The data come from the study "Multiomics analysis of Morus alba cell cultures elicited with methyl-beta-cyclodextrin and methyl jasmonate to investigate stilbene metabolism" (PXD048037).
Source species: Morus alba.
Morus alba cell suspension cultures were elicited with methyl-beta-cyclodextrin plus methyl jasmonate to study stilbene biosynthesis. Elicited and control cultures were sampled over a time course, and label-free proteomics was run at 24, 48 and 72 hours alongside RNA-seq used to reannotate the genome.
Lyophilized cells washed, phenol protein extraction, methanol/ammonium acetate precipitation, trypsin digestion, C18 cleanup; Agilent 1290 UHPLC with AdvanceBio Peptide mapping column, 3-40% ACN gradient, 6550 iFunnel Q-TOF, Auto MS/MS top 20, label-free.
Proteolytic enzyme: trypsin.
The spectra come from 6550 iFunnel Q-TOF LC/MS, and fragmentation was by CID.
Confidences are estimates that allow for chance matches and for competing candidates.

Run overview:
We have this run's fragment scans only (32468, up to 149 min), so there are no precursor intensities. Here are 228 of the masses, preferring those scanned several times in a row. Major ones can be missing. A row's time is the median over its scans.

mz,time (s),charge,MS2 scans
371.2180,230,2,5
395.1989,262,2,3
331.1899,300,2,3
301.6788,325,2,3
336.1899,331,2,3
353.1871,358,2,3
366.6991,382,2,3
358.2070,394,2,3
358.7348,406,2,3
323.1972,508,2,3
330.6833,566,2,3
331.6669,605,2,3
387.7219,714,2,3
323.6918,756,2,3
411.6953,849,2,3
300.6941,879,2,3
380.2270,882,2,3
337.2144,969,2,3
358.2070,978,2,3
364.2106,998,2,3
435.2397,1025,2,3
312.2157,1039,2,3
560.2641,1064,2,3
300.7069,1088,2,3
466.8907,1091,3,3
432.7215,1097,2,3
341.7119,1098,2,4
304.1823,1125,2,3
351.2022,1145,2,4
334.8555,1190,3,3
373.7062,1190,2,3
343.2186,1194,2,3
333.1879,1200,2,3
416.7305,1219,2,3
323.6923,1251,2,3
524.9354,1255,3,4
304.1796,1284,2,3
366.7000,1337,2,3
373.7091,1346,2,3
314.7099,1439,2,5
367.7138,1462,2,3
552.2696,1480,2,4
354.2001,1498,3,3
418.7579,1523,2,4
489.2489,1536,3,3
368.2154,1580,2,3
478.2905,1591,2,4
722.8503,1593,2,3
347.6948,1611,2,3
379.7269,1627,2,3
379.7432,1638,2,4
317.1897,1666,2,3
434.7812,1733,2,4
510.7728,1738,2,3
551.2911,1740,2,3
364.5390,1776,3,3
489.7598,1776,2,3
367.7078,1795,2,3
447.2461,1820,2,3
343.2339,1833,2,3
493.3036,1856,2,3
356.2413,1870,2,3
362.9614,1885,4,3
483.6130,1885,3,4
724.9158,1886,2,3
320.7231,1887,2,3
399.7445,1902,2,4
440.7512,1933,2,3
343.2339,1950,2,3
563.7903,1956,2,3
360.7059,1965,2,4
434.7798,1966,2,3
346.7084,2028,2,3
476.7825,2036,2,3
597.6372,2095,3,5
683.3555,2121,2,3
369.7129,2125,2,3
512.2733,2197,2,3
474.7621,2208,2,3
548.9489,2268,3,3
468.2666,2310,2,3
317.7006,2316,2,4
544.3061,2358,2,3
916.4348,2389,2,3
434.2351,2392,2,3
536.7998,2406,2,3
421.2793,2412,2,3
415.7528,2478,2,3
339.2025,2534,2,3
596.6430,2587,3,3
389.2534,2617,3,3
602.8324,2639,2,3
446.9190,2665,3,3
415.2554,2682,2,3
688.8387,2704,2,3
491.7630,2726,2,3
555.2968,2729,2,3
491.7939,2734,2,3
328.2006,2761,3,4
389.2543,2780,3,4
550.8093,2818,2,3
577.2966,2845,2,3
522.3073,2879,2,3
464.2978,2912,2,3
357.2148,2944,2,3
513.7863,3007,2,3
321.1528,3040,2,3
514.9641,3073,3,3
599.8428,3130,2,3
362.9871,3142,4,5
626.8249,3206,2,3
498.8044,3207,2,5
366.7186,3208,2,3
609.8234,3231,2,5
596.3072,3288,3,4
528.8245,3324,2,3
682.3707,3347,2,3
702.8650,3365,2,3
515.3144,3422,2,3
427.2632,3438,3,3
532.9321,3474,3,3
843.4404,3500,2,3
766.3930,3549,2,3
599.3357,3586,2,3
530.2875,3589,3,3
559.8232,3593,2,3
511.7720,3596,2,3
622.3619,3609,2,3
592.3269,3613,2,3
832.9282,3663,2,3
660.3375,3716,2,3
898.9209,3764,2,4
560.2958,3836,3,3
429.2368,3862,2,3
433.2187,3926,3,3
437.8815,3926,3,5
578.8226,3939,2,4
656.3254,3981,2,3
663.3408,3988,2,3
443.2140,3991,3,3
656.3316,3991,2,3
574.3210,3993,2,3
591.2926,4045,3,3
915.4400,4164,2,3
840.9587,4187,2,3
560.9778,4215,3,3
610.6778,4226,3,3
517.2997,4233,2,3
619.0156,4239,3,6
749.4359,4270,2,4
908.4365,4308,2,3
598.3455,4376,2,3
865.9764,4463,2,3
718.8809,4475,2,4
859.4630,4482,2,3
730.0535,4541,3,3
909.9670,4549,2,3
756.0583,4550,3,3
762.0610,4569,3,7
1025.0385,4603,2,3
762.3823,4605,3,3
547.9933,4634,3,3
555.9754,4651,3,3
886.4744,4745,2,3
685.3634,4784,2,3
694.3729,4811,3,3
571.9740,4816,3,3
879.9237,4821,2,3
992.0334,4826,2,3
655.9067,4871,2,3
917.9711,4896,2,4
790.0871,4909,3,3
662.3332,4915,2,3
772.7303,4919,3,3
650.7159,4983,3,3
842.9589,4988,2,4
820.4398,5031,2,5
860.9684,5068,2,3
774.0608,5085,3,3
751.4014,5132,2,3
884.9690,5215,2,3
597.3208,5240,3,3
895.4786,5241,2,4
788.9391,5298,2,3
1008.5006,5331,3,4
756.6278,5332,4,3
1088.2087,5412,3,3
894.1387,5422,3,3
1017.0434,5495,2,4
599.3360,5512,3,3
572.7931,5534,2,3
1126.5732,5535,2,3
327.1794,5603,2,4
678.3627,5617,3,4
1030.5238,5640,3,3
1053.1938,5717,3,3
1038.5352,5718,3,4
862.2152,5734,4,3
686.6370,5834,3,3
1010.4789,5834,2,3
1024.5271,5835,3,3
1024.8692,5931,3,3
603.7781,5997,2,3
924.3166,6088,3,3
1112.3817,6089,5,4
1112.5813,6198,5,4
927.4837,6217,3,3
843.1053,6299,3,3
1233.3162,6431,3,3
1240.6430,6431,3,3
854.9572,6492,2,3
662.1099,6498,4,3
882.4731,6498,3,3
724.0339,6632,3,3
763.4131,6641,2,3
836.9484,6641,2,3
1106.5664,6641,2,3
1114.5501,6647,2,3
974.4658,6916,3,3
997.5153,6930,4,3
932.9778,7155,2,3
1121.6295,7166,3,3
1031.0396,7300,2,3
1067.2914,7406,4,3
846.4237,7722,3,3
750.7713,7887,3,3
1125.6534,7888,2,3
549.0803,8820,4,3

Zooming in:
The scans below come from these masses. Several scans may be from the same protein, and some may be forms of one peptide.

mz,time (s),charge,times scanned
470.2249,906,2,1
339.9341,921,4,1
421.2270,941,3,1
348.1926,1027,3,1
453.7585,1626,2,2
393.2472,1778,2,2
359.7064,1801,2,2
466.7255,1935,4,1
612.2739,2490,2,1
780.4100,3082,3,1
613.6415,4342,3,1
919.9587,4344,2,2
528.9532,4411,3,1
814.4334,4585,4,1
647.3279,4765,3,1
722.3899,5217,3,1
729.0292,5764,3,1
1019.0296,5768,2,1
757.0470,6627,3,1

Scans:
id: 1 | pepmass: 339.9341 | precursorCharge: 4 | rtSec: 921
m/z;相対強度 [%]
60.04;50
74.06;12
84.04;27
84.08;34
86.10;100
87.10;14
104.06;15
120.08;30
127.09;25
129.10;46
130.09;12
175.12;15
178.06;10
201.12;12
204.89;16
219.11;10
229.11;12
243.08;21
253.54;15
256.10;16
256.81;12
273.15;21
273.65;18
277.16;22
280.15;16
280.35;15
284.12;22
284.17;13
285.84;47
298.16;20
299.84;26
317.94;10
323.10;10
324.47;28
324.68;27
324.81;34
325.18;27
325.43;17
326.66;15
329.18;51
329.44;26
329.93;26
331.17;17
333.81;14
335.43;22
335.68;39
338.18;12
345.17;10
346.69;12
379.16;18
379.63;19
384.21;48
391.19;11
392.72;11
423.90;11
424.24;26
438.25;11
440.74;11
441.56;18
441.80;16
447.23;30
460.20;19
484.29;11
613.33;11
Match: SKEDLK[+43.0058]EVTHK
Estimated probability: 0.90
Protein: Peptidyl-prolyl cis-trans isomerase (L484_022005, W9RP45, Morus notabilis)
Peak labels: y(1)++ 74.06, y(2) 284.17, y(4) 484.29, y(5) 613.33, y(6)++ 392.72, y(7)+++ 299.84, y(10)+++ 423.90, b(3) 345.17, b(4) 460.20, y(1)-H2O 129.10, y(1)-NH3 130.09, y(5)-H2O++ 298.16, y(6)-NH3++ 384.21, y(7)-NH3++ 440.74, a(1) 60.04, parent-H2O++++ 335.43, parent-NH3++++ 335.68, immonium E-H2O 84.04, immonium K-NH3 84.08, immonium L/I 86.10

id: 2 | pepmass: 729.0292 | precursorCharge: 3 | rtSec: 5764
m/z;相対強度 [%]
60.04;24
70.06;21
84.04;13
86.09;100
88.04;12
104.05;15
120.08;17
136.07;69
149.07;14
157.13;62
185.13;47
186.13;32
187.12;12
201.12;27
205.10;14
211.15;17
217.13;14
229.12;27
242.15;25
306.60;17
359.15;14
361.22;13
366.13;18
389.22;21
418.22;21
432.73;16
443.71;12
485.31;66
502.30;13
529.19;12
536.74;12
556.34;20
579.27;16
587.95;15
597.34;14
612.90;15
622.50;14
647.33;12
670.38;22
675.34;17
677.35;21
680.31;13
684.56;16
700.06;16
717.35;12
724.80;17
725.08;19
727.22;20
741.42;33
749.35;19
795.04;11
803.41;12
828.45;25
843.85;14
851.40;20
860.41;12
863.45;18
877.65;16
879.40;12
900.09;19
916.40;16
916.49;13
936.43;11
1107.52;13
Match: AIGFIDMMIDYSSANAPLQK
Estimated probability: 0.99
Protein: a variant or close relative of Enoyl-[acyl-carrier-protein] reductase [NADH], chloroplastic (L484_018412, W9QYC5, Morus notabilis)
Peak labels: y(4) 485.31, y(5) 556.34, y(6) 670.38, y(7) 741.42, y(8) 828.45, b(2) 185.13, b(3) 242.15, b(4) 389.22, b(5) 502.30, b(8) 879.40, b(10) 1107.52, a(2) 157.13, a(4) 361.22, int ID 229.12, int DYS 366.13, immonium S 60.04, immonium P 70.06, immonium Q-NH3 84.04, immonium L/I 86.09, immonium D 88.04, immonium M 104.05, immonium F 120.08, immonium Y 136.07

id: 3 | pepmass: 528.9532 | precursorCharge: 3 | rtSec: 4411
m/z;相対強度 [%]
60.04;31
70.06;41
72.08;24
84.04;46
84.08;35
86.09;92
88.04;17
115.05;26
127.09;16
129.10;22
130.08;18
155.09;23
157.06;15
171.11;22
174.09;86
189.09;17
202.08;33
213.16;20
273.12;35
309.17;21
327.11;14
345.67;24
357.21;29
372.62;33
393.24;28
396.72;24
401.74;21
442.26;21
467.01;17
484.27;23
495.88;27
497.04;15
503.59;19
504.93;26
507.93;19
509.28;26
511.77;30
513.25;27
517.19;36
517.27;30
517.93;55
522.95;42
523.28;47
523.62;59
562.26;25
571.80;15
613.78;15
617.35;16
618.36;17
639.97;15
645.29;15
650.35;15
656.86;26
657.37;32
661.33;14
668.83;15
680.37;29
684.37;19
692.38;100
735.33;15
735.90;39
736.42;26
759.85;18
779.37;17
Match: NSAAVHQFLEELVK
Estimated probability: 0.90
Protein: Plasma membrane-associated cation-binding protein 1 (L484_009878, W9R4W0, Morus notabilis)
Peak labels: y(5) 617.35, y(5)++ 309.17, y(9)++ 571.80, y(11)++ 656.86, y(12)++ 692.38, y(13)++ 735.90, b(2) 202.08, b(3) 273.12, b(11)++ 613.78, y(1)-NH3 130.08, b(6)-H2O 562.26, b(7)-H2O++ 345.67, b(12)-H2O++ 661.33, a(2) 174.09, parent-H2O+++ 522.95, parent-NH3+++ 523.28, immonium S 60.04, immonium V 72.08, immonium E-H2O 84.04, immonium L/I 86.09

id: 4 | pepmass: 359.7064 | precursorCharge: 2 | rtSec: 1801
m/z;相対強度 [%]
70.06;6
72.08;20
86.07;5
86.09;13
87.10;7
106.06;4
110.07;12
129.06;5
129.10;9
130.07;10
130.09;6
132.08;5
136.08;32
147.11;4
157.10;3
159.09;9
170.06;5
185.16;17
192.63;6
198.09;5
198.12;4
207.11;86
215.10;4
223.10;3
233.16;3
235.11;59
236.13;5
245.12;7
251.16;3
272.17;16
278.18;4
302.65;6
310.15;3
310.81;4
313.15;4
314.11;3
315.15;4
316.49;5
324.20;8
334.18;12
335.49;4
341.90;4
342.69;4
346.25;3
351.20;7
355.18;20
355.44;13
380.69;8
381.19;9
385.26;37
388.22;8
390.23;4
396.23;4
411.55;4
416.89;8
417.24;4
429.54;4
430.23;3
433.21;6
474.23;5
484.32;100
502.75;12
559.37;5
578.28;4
Match: unassigned

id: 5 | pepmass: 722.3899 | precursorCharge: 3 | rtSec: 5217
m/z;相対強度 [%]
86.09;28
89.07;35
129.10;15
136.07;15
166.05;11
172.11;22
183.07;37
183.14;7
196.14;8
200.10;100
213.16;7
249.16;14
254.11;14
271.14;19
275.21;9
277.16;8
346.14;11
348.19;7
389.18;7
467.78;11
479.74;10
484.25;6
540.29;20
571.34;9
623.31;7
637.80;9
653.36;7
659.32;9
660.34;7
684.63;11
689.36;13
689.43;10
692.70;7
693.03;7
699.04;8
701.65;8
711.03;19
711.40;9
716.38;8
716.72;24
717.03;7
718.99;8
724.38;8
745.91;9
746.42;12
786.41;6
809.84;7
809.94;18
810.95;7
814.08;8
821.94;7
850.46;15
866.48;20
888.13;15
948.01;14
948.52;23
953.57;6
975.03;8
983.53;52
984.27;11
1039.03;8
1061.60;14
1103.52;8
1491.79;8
Match: AQAYIQLADLDLAEFDIKK
Estimated probability: 0.90
Protein: peptidylprolyl isomerase (L484_015821, W9RDP0, Morus notabilis)
Peak labels: y(2) 275.21, y(7) 850.46, y(12)++ 689.36, y(13)++ 745.91, y(14)++ 809.94, y(15)++ 866.48, y(16)++ 948.01, y(17)++ 983.53, b(2) 200.10, b(3) 271.14, y(1)-H2O 129.10, y(17)-NH3++ 975.03, y(18)-NH3++ 1039.03, b(2)-NH3 183.07, b(3)-NH3 254.11, a(2) 172.11, parent-H2O+++ 716.38, parent-NH3+++ 716.72, immonium L/I 86.09, immonium Y 136.07, y(13)++ iso1 746.42, y(16)++ iso1 948.52

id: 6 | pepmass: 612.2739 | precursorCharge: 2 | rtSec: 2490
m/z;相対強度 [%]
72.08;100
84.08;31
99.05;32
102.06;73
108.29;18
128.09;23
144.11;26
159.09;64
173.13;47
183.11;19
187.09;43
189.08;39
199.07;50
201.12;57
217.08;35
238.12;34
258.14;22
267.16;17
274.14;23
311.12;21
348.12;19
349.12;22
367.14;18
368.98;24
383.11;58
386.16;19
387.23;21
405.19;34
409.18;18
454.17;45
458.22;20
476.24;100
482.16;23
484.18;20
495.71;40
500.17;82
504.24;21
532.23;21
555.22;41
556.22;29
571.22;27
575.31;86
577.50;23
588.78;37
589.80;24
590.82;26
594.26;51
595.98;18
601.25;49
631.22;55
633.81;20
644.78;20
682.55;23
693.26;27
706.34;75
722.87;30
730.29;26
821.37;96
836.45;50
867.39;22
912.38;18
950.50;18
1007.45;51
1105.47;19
Match: ESWDMVAEEK
Estimated probability: 0.90
Protein: peptidylprolyl isomerase (L484_015821, W9RDP0, Morus notabilis)
Peak labels: y(3) 405.19, y(4) 476.24, y(5) 575.31, y(6) 706.34, y(7) 821.37, y(8) 1007.45, y(8)++ 504.24, b(2) 217.08, y(2)-H2O 258.14, y(4)-H2O 458.22, y(8)-NH3++ 495.71, b(2)-H2O 199.07, b(4)-H2O 500.17, b(5)-H2O 631.22, b(6)-H2O 730.29, a(1) 102.06, a(2) 189.08, immonium V 72.08, immonium W 159.09

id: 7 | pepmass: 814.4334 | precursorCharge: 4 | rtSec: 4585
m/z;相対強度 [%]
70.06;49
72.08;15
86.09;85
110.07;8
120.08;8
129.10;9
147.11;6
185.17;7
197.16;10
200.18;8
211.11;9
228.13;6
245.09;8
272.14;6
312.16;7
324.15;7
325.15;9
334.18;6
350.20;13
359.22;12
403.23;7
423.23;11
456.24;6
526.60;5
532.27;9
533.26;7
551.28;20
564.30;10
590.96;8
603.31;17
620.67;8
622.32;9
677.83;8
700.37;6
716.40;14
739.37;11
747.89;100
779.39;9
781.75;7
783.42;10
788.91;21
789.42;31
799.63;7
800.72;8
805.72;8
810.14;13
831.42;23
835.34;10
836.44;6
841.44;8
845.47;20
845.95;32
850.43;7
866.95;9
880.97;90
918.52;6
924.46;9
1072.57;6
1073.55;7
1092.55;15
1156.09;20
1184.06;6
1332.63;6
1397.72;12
Match: KLAGDPNLHFVESPALAPPEVQIDLAEQQK
Estimated probability: 0.90
Protein: a variant or close relative of GTP-binding nuclear protein (L484_025645, W9RXL6, Morus notabilis)
Peak labels: y(3) 403.23, y(4) 532.27, y(5) 603.31, y(6) 716.40, y(7) 831.42, y(9) 1072.57, y(12) 1397.72, y(13)++ 747.89, y(14)++ 783.42, b(15)++ 788.91, b(16)++ 845.47, b(17)++ 880.97, b(22)++ 1156.09, y(1)-H2O 129.10, y(13)-NH3++ 739.37, y(16)-NH3++ 866.95, b(16)-H2O++ 836.44, int NL 228.13, int PPE 324.15, int PPEV 423.23, int PPEVQ 551.28, immonium P 70.06, immonium V 72.08, immonium L/I 86.09, b(15)++ iso1 789.42

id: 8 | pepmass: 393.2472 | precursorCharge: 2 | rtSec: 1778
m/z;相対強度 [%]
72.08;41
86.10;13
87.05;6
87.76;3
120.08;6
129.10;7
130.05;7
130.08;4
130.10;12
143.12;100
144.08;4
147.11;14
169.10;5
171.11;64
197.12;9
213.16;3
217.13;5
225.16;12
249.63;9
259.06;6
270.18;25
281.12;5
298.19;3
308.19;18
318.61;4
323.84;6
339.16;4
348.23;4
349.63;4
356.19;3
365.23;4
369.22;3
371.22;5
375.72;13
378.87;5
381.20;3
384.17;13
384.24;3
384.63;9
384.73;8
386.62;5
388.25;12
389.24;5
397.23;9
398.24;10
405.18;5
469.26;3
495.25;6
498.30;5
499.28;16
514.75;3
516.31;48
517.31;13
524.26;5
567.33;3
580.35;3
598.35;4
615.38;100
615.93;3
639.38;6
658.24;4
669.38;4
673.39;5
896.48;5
Match: GLVQQLK
Estimated probability: 0.95
Protein: Glucosidase 2 subunit beta (L484_005066, W9RVQ3, Morus notabilis)
Peak labels: y(1) 147.11, y(3) 388.25, y(4) 516.31, y(5) 615.38, y(5)++ 308.19, b(2) 171.11, b(3) 270.18, b(4) 398.24, b(6) 639.38, y(1)-H2O 129.10, y(1)-NH3 130.08, y(3)-NH3 371.22, y(4)-NH3 499.28, y(5)-NH3 598.35, a(2) 143.12, parent-NH3++ 384.73, immonium V 72.08, immonium L/I 86.10

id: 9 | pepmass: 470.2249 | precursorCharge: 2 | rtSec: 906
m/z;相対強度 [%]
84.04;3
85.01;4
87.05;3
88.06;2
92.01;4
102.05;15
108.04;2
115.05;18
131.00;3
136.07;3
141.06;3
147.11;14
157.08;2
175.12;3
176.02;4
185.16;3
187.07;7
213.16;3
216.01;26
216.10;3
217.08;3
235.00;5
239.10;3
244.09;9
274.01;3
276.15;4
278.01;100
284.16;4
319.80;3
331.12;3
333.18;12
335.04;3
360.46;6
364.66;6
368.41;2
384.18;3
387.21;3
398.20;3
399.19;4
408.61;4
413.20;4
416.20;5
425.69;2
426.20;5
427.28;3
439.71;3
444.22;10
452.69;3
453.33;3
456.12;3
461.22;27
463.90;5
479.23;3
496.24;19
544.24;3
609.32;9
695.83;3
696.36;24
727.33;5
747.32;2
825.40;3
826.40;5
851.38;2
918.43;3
Match: GGESIYGEK
Estimated probability: 0.99
Protein: Peptidyl-prolyl cis-trans isomerase (L484_022005, W9RP45, Morus notabilis)
Peak labels: y(1) 147.11, y(2) 276.15, y(3) 333.18, y(4) 496.24, y(5) 609.32, y(6) 696.36, y(7) 825.40, y(7)++ 413.20, b(2) 115.05, b(3) 244.09, b(4) 331.12, b(5) 444.22, b(5)-H2O 426.20, a(3) 216.10, parent-H2O++ 461.22, immonium E-H2O 84.04, immonium E 102.05

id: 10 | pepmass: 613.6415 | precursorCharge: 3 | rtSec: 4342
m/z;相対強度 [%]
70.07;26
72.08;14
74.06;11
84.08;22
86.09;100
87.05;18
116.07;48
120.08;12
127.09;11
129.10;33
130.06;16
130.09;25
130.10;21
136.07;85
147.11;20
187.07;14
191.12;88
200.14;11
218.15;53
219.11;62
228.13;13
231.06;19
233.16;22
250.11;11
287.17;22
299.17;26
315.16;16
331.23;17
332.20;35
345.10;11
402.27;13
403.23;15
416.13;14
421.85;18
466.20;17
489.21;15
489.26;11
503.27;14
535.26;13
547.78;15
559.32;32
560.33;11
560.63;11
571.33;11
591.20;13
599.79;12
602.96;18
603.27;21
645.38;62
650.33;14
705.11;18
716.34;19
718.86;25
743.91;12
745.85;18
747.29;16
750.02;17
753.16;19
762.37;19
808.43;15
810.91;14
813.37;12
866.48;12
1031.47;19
Match: AFIAGVADDNGYGWAIAK
Estimated probability: 0.99
Protein: Enoyl-[acyl-carrier-protein] reductase [NADH], chloroplastic (L484_018412, W9QYC5, Morus notabilis)
Peak labels: y(1) 147.11, y(2) 218.15, y(3) 331.23, y(4) 402.27, y(6) 645.38, y(7) 808.43, y(14)++ 718.86, y(16)++ 810.91, b(2) 219.11, b(3) 332.20, b(4) 403.23, b(6) 559.32, b(11) 1031.47, y(1)-H2O 129.10, y(1)-NH3 130.09, y(2)-H2O 200.14, y(5)-NH3 571.33, y(15)-NH3++ 745.85, a(2) 191.12, int AD 187.07, int AGV 228.13, int DDN 345.10, immonium V 72.08, immonium K-NH3 84.08, immonium L/I 86.09, immonium N 87.05, immonium F 120.08, immonium Y 136.07

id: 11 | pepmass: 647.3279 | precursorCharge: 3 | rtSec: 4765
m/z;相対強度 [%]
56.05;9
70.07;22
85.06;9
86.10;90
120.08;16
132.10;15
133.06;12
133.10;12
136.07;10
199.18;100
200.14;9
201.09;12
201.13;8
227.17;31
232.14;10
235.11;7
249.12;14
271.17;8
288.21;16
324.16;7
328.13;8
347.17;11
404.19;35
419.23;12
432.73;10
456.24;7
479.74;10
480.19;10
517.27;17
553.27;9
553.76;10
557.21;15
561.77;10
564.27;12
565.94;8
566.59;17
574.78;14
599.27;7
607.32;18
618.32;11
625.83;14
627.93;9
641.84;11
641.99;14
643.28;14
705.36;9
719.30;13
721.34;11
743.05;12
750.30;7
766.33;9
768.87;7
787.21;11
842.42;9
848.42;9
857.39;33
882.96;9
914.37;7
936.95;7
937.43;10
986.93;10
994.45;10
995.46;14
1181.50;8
Match: IIPSFM[+15.9949]LQGGDFTLGDGR
Estimated probability: 0.99
Protein: Peptidyl-prolyl cis-trans isomerase (L484_022005, W9RP45, Morus notabilis)
Peak labels: y(2) 232.14, y(3) 347.17, y(4) 404.19, y(5) 517.27, y(6) 618.32, y(9) 937.43, y(10) 994.45, y(16)++ 857.39, b(2) 227.17, b(6) 705.36, a(2) 199.18, int SF 235.11, immonium P 70.07, immonium L/I 86.10, immonium F 120.08

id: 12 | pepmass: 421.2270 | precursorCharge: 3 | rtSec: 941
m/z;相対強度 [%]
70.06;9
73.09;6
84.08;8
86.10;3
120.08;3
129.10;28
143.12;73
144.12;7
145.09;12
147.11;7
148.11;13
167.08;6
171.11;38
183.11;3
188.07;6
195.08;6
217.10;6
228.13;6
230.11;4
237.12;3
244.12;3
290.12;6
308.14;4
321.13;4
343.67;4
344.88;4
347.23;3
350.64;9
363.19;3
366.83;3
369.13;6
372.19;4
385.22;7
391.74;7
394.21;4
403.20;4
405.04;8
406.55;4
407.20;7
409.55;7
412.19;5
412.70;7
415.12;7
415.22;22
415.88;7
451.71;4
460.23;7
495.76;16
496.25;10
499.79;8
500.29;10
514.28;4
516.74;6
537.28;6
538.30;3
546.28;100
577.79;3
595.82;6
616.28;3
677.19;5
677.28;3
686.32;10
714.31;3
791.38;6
Match: AVTAKDEAELSK
Estimated probability: 0.99
Protein: Glucosidase 2 subunit beta (L484_005066, W9RVQ3, Morus notabilis)
Peak labels: y(1) 147.11, y(3) 347.23, y(7) 791.38, y(9)++ 495.76, y(10)++ 546.28, y(11)++ 595.82, b(2) 171.11, y(1)-H2O 129.10, y(10)-H2O++ 537.28, a(2) 143.12, parent-H2O+++ 415.22, immonium L/I 86.10

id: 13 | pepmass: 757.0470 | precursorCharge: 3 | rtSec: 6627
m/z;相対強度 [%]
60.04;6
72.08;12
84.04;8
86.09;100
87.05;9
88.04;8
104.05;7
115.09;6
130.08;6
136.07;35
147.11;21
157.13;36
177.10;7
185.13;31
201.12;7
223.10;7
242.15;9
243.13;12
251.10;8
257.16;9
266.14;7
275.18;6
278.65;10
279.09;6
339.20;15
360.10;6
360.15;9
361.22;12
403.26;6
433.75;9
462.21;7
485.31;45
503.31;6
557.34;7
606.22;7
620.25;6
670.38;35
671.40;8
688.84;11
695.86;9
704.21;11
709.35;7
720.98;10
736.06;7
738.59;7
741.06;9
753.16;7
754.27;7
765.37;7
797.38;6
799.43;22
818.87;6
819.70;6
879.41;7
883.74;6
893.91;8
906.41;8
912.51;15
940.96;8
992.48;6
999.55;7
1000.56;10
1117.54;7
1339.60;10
Match: AIGFIDMMIDYSLENAPLQK
Estimated probability: 0.99
Protein: Enoyl-[acyl-carrier-protein] reductase [NADH], chloroplastic (L484_018412, W9QYC5, Morus notabilis)
Peak labels: y(1) 147.11, y(2) 275.18, y(4) 485.31, y(6) 670.38, y(7) 799.43, y(8) 912.51, y(9) 999.55, y(12)++ 695.86, y(16)++ 940.96, b(2) 185.13, b(3) 242.15, b(8) 879.41, b(9) 992.48, y(2)-H2O 257.16, b(12)-H2O 1339.60, a(2) 157.13, int SL 201.12, int LE 243.13, int YS 251.10, int PLQ 339.20, immonium L/I 86.09, immonium D 88.04, immonium M 104.05, immonium Y 136.07

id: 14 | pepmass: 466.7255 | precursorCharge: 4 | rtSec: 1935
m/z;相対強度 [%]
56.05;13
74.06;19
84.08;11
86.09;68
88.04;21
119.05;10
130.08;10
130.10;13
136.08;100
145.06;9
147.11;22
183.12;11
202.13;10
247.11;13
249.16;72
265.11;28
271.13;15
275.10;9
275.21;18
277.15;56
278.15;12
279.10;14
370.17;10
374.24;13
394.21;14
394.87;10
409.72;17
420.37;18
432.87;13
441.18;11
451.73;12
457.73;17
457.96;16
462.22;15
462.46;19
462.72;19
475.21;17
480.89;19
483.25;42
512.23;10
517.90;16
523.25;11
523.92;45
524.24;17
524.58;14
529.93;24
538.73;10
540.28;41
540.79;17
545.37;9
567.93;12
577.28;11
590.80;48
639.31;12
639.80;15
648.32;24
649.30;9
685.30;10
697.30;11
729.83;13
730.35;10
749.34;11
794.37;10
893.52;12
Match: YIEYDTNFREEEKK
Estimated probability: 0.99
Protein: peptidylprolyl isomerase (L484_015821, W9RDP0, Morus notabilis)
Peak labels: y(1) 147.11, y(1)++ 74.06, y(2) 275.21, y(6)++ 409.72, y(7)++ 483.25, y(8)++ 540.28, y(9)++ 590.80, y(9)+++ 394.21, y(10)++ 648.32, y(11)++ 729.83, y(12)++ 794.37, b(2) 277.15, y(10)-H2O++ 639.31, y(10)-NH3++ 639.80, a(2) 249.16, parent-H2O++++ 462.22, parent-NH3++++ 462.46, int YD 279.10, immonium L/I 86.09, immonium D 88.04, immonium Y 136.08, parent-NH3++++ iso1 462.72

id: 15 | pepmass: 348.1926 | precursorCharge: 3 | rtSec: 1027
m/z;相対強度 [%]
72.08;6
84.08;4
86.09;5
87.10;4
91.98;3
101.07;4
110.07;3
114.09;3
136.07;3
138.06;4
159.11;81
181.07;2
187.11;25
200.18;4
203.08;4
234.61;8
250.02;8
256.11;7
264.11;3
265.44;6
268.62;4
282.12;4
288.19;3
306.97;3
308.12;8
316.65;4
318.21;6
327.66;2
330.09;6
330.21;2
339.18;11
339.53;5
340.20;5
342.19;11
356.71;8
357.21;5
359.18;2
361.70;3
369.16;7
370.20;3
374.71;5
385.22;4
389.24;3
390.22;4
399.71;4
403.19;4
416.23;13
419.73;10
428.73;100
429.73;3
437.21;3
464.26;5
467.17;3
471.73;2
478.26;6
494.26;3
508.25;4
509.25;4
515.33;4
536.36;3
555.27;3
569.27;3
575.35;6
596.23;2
Match: SVSGHSVTLR
Estimated probability: 0.98
Protein: 5'-nucleotidase surE (L484_013489, W9QE57, Morus notabilis)
Peak labels: y(5) 575.35, y(6)++ 356.71, y(7)++ 385.22, y(8)++ 428.73, y(9)++ 478.26, b(2) 187.11, b(5)++ 234.61, b(7)++ 327.66, y(8)-H2O++ 419.73, a(2) 159.11, parent-H2O+++ 342.19, int SGH-H2O 264.11, int SGH 282.12, immonium V 72.08, immonium L/I 86.09, immonium H 110.07

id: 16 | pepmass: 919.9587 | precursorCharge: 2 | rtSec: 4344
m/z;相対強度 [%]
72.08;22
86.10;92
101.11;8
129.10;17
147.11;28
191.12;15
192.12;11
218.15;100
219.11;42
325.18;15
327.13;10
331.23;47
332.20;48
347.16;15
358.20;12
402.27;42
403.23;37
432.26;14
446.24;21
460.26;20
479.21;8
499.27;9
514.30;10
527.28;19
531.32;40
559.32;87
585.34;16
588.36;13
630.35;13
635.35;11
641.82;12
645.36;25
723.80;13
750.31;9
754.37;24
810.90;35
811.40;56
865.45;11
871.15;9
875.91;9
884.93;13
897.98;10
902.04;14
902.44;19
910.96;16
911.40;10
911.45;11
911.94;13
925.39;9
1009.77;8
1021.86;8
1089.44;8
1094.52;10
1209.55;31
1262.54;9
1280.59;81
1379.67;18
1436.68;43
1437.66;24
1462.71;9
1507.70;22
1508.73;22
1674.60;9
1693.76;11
Same neutral mass as scan 10, in a different charge state and at about the same time. The peaks in common include that scan's b(4), b(6), y(1), y(2), y(3), y(4), y(6) and y(16)++.
Match: AFIAGVADDNGYGWAIAK
Estimated probability: 0.99
Protein: Enoyl-[acyl-carrier-protein] reductase [NADH], chloroplastic (L484_018412, W9QYC5, Morus notabilis)
Peak labels: y(1) 147.11, y(2) 218.15, y(3) 331.23, y(4) 402.27, y(5) 588.36, y(6) 645.36, y(8) 865.45, y(10) 1094.52, y(11) 1209.55, y(12) 1280.59, y(13) 1379.67, y(14) 1436.68, y(15) 1507.70, y(15)++ 754.37, y(16)++ 810.90, b(2) 219.11, b(3) 332.20, b(4) 403.23, b(5) 460.26, b(6) 559.32, b(7) 630.35, b(14) 1437.66, y(1)-H2O 129.10, y(17)-NH3++ 875.91, a(2) 191.12, a(5) 432.26, a(6) 531.32, parent-H2O++ 910.96, parent-NH3++ 911.45, immonium V 72.08, immonium L/I 86.10, immonium K 101.11, y(16)++ iso1 811.40

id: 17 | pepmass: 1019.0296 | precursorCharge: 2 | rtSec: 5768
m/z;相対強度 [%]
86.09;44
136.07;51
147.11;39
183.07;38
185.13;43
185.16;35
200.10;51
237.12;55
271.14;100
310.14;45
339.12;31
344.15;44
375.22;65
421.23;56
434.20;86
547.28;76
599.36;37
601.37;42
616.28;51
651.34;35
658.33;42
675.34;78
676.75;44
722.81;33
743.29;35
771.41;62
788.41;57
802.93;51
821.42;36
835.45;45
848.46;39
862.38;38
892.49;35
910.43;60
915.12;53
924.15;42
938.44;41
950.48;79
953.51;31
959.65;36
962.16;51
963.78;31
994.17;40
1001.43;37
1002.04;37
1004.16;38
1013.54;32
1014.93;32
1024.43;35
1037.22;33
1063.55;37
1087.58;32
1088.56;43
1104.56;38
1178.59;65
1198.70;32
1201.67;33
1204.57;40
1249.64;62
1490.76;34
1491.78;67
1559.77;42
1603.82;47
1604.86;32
Relative to scan 5, this peptide measures about 128.10 Da lighter. Recurring here: that scan's b(2) and b(3). Shifted by that mass: that scan's y(2) to 147.11 (y(1) here).
Match: AQAYIQLADLDLAEFDIK
Estimated probability: 0.99
Protein: peptidylprolyl isomerase (L484_015821, W9RDP0, Morus notabilis)
Peak labels: y(1) 147.11, y(3) 375.22, y(5) 651.34, y(7) 835.45, y(8) 950.48, y(9) 1063.55, y(10) 1178.59, y(11) 1249.64, y(13) 1490.76, y(14) 1603.82, b(2) 200.10, b(3) 271.14, b(4) 434.20, b(5) 547.28, b(6) 675.34, b(7) 788.41, b(10) 1087.58, b(2)-NH3 183.07, b(6)-NH3 658.33, b(7)-NH3 771.41, int LA 185.13, immonium L/I 86.09, immonium Y 136.07

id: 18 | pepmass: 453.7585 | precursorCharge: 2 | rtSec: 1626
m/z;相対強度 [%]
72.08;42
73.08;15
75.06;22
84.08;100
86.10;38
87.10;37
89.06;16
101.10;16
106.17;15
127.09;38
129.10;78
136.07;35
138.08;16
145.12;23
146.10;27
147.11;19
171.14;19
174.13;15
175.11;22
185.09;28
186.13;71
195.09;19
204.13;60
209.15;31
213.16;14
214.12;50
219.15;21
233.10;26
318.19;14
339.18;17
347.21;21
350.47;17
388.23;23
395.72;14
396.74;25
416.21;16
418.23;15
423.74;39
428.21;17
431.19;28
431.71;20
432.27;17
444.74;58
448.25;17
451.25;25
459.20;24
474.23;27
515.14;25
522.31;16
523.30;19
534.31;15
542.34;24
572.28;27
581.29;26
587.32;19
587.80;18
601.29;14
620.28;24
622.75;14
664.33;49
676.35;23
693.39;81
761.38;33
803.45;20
Match: unassigned

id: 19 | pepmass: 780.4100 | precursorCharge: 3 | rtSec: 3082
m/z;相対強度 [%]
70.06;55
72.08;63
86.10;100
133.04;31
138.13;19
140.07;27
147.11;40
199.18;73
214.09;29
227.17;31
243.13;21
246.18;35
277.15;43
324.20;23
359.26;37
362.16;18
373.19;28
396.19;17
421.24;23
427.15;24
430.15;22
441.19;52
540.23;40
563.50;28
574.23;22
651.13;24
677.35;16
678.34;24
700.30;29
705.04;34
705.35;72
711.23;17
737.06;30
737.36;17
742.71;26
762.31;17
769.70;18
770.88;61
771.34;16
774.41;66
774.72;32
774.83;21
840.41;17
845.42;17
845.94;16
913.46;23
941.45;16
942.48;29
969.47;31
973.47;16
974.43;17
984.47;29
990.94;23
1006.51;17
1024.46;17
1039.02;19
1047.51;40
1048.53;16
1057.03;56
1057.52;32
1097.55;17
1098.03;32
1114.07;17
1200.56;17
Match: ILTEGEKWENPKDPDEVLVK
Estimated probability: 0.90
Protein: peptidylprolyl isomerase (L484_015821, W9RDP0, Morus notabilis)
Peak labels: y(1) 147.11, y(2) 246.18, y(3) 359.26, y(15)++ 913.46, y(17)++ 1006.51, y(18)++ 1057.03, y(19)+++ 742.71, b(2) 227.17, b(13)++ 770.88, b(16)++ 941.45, b(18)++ 1047.51, y(18)-NH3++ 1048.53, b(18)-NH3++ 1039.02, a(2) 199.18, parent-H2O+++ 774.41, parent-NH3+++ 774.72, immonium P 70.06, immonium V 72.08, immonium L/I 86.10

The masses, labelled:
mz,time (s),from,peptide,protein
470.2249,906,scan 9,GGESIYGEK,Peptidyl-prolyl cis-trans isomerase (W9RP45)
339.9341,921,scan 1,SKEDLK[+43.0058]EVTHK,Peptidyl-prolyl cis-trans isomerase (W9RP45)
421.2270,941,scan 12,AVTAKDEAELSK,Glucosidase 2 subunit beta (W9RVQ3)
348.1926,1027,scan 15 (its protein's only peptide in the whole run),SVSGHSVTLR,5'-nucleotidase surE (W9QE57) (rests on one peptide)
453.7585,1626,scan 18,unassigned,-
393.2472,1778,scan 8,GLVQQLK,Glucosidase 2 subunit beta (W9RVQ3)
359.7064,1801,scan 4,unassigned,-
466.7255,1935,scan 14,YIEYDTNFREEEKK,peptidylprolyl isomerase (W9RDP0)
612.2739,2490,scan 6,ESWDMVAEEK,peptidylprolyl isomerase (W9RDP0)
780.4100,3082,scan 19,ILTEGEKWENPKDPDEVLVK,peptidylprolyl isomerase (W9RDP0)
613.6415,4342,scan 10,AFIAGVADDNGYGWAIAK,"Enoyl-[acyl-carrier-protein] reductase [NADH], chloroplastic (W9QYC5)"
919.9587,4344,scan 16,AFIAGVADDNGYGWAIAK,"Enoyl-[acyl-carrier-protein] reductase [NADH], chloroplastic (W9QYC5)"
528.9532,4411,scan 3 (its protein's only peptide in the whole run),NSAAVHQFLEELVK,Plasma membrane-associated cation-binding protein 1 (W9R4W0) (rests on one peptide)
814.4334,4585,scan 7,KLAGDPNLHFVESPALAPPEVQIDLAEQQK,a variant or close relative of GTP-binding nuclear protein (W9RXL6)
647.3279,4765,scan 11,IIPSFM[+15.9949]LQGGDFTLGDGR,Peptidyl-prolyl cis-trans isomerase (W9RP45)
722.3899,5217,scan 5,AQAYIQLADLDLAEFDIKK,peptidylprolyl isomerase (W9RDP0)
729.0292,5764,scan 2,AIGFIDMMIDYSSANAPLQK,"a variant or close relative of Enoyl-[acyl-carrier-protein] reductase [NADH], chloroplastic (W9QYC5)"
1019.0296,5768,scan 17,AQAYIQLADLDLAEFDIK,peptidylprolyl isomerase (W9RDP0)
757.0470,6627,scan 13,AIGFIDMMIDYSLENAPLQK,"Enoyl-[acyl-carrier-protein] reductase [NADH], chloroplastic (W9QYC5)"

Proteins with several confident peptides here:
- Scans 1, 9 and 11: 3 peptides of Peptidyl-prolyl cis-trans isomerase (L484_022005, W9RP45, Morus notabilis). These scans cover residues 26-36 and 94-120 of its 204 residues.
- Scans 2, 10, 13 and 16: 3 peptides of Enoyl-[acyl-carrier-protein] reductase [NADH], chloroplastic (L484_018412, W9QYC5, Morus notabilis) or of its close relatives.
- Scans 5, 6, 14, 17 and 19: 5 peptides of peptidylprolyl isomerase (L484_015821, W9RDP0, Morus notabilis). These scans cover residues 161-180, 368-377, 410-423 and 471-489 of its 547 residues.
- Scans 8 and 12: 2 peptides of Glucosidase 2 subunit beta (L484_005066, W9RVQ3, Morus notabilis). These scans cover residues 163-174 and 184-190 of its 611 residues.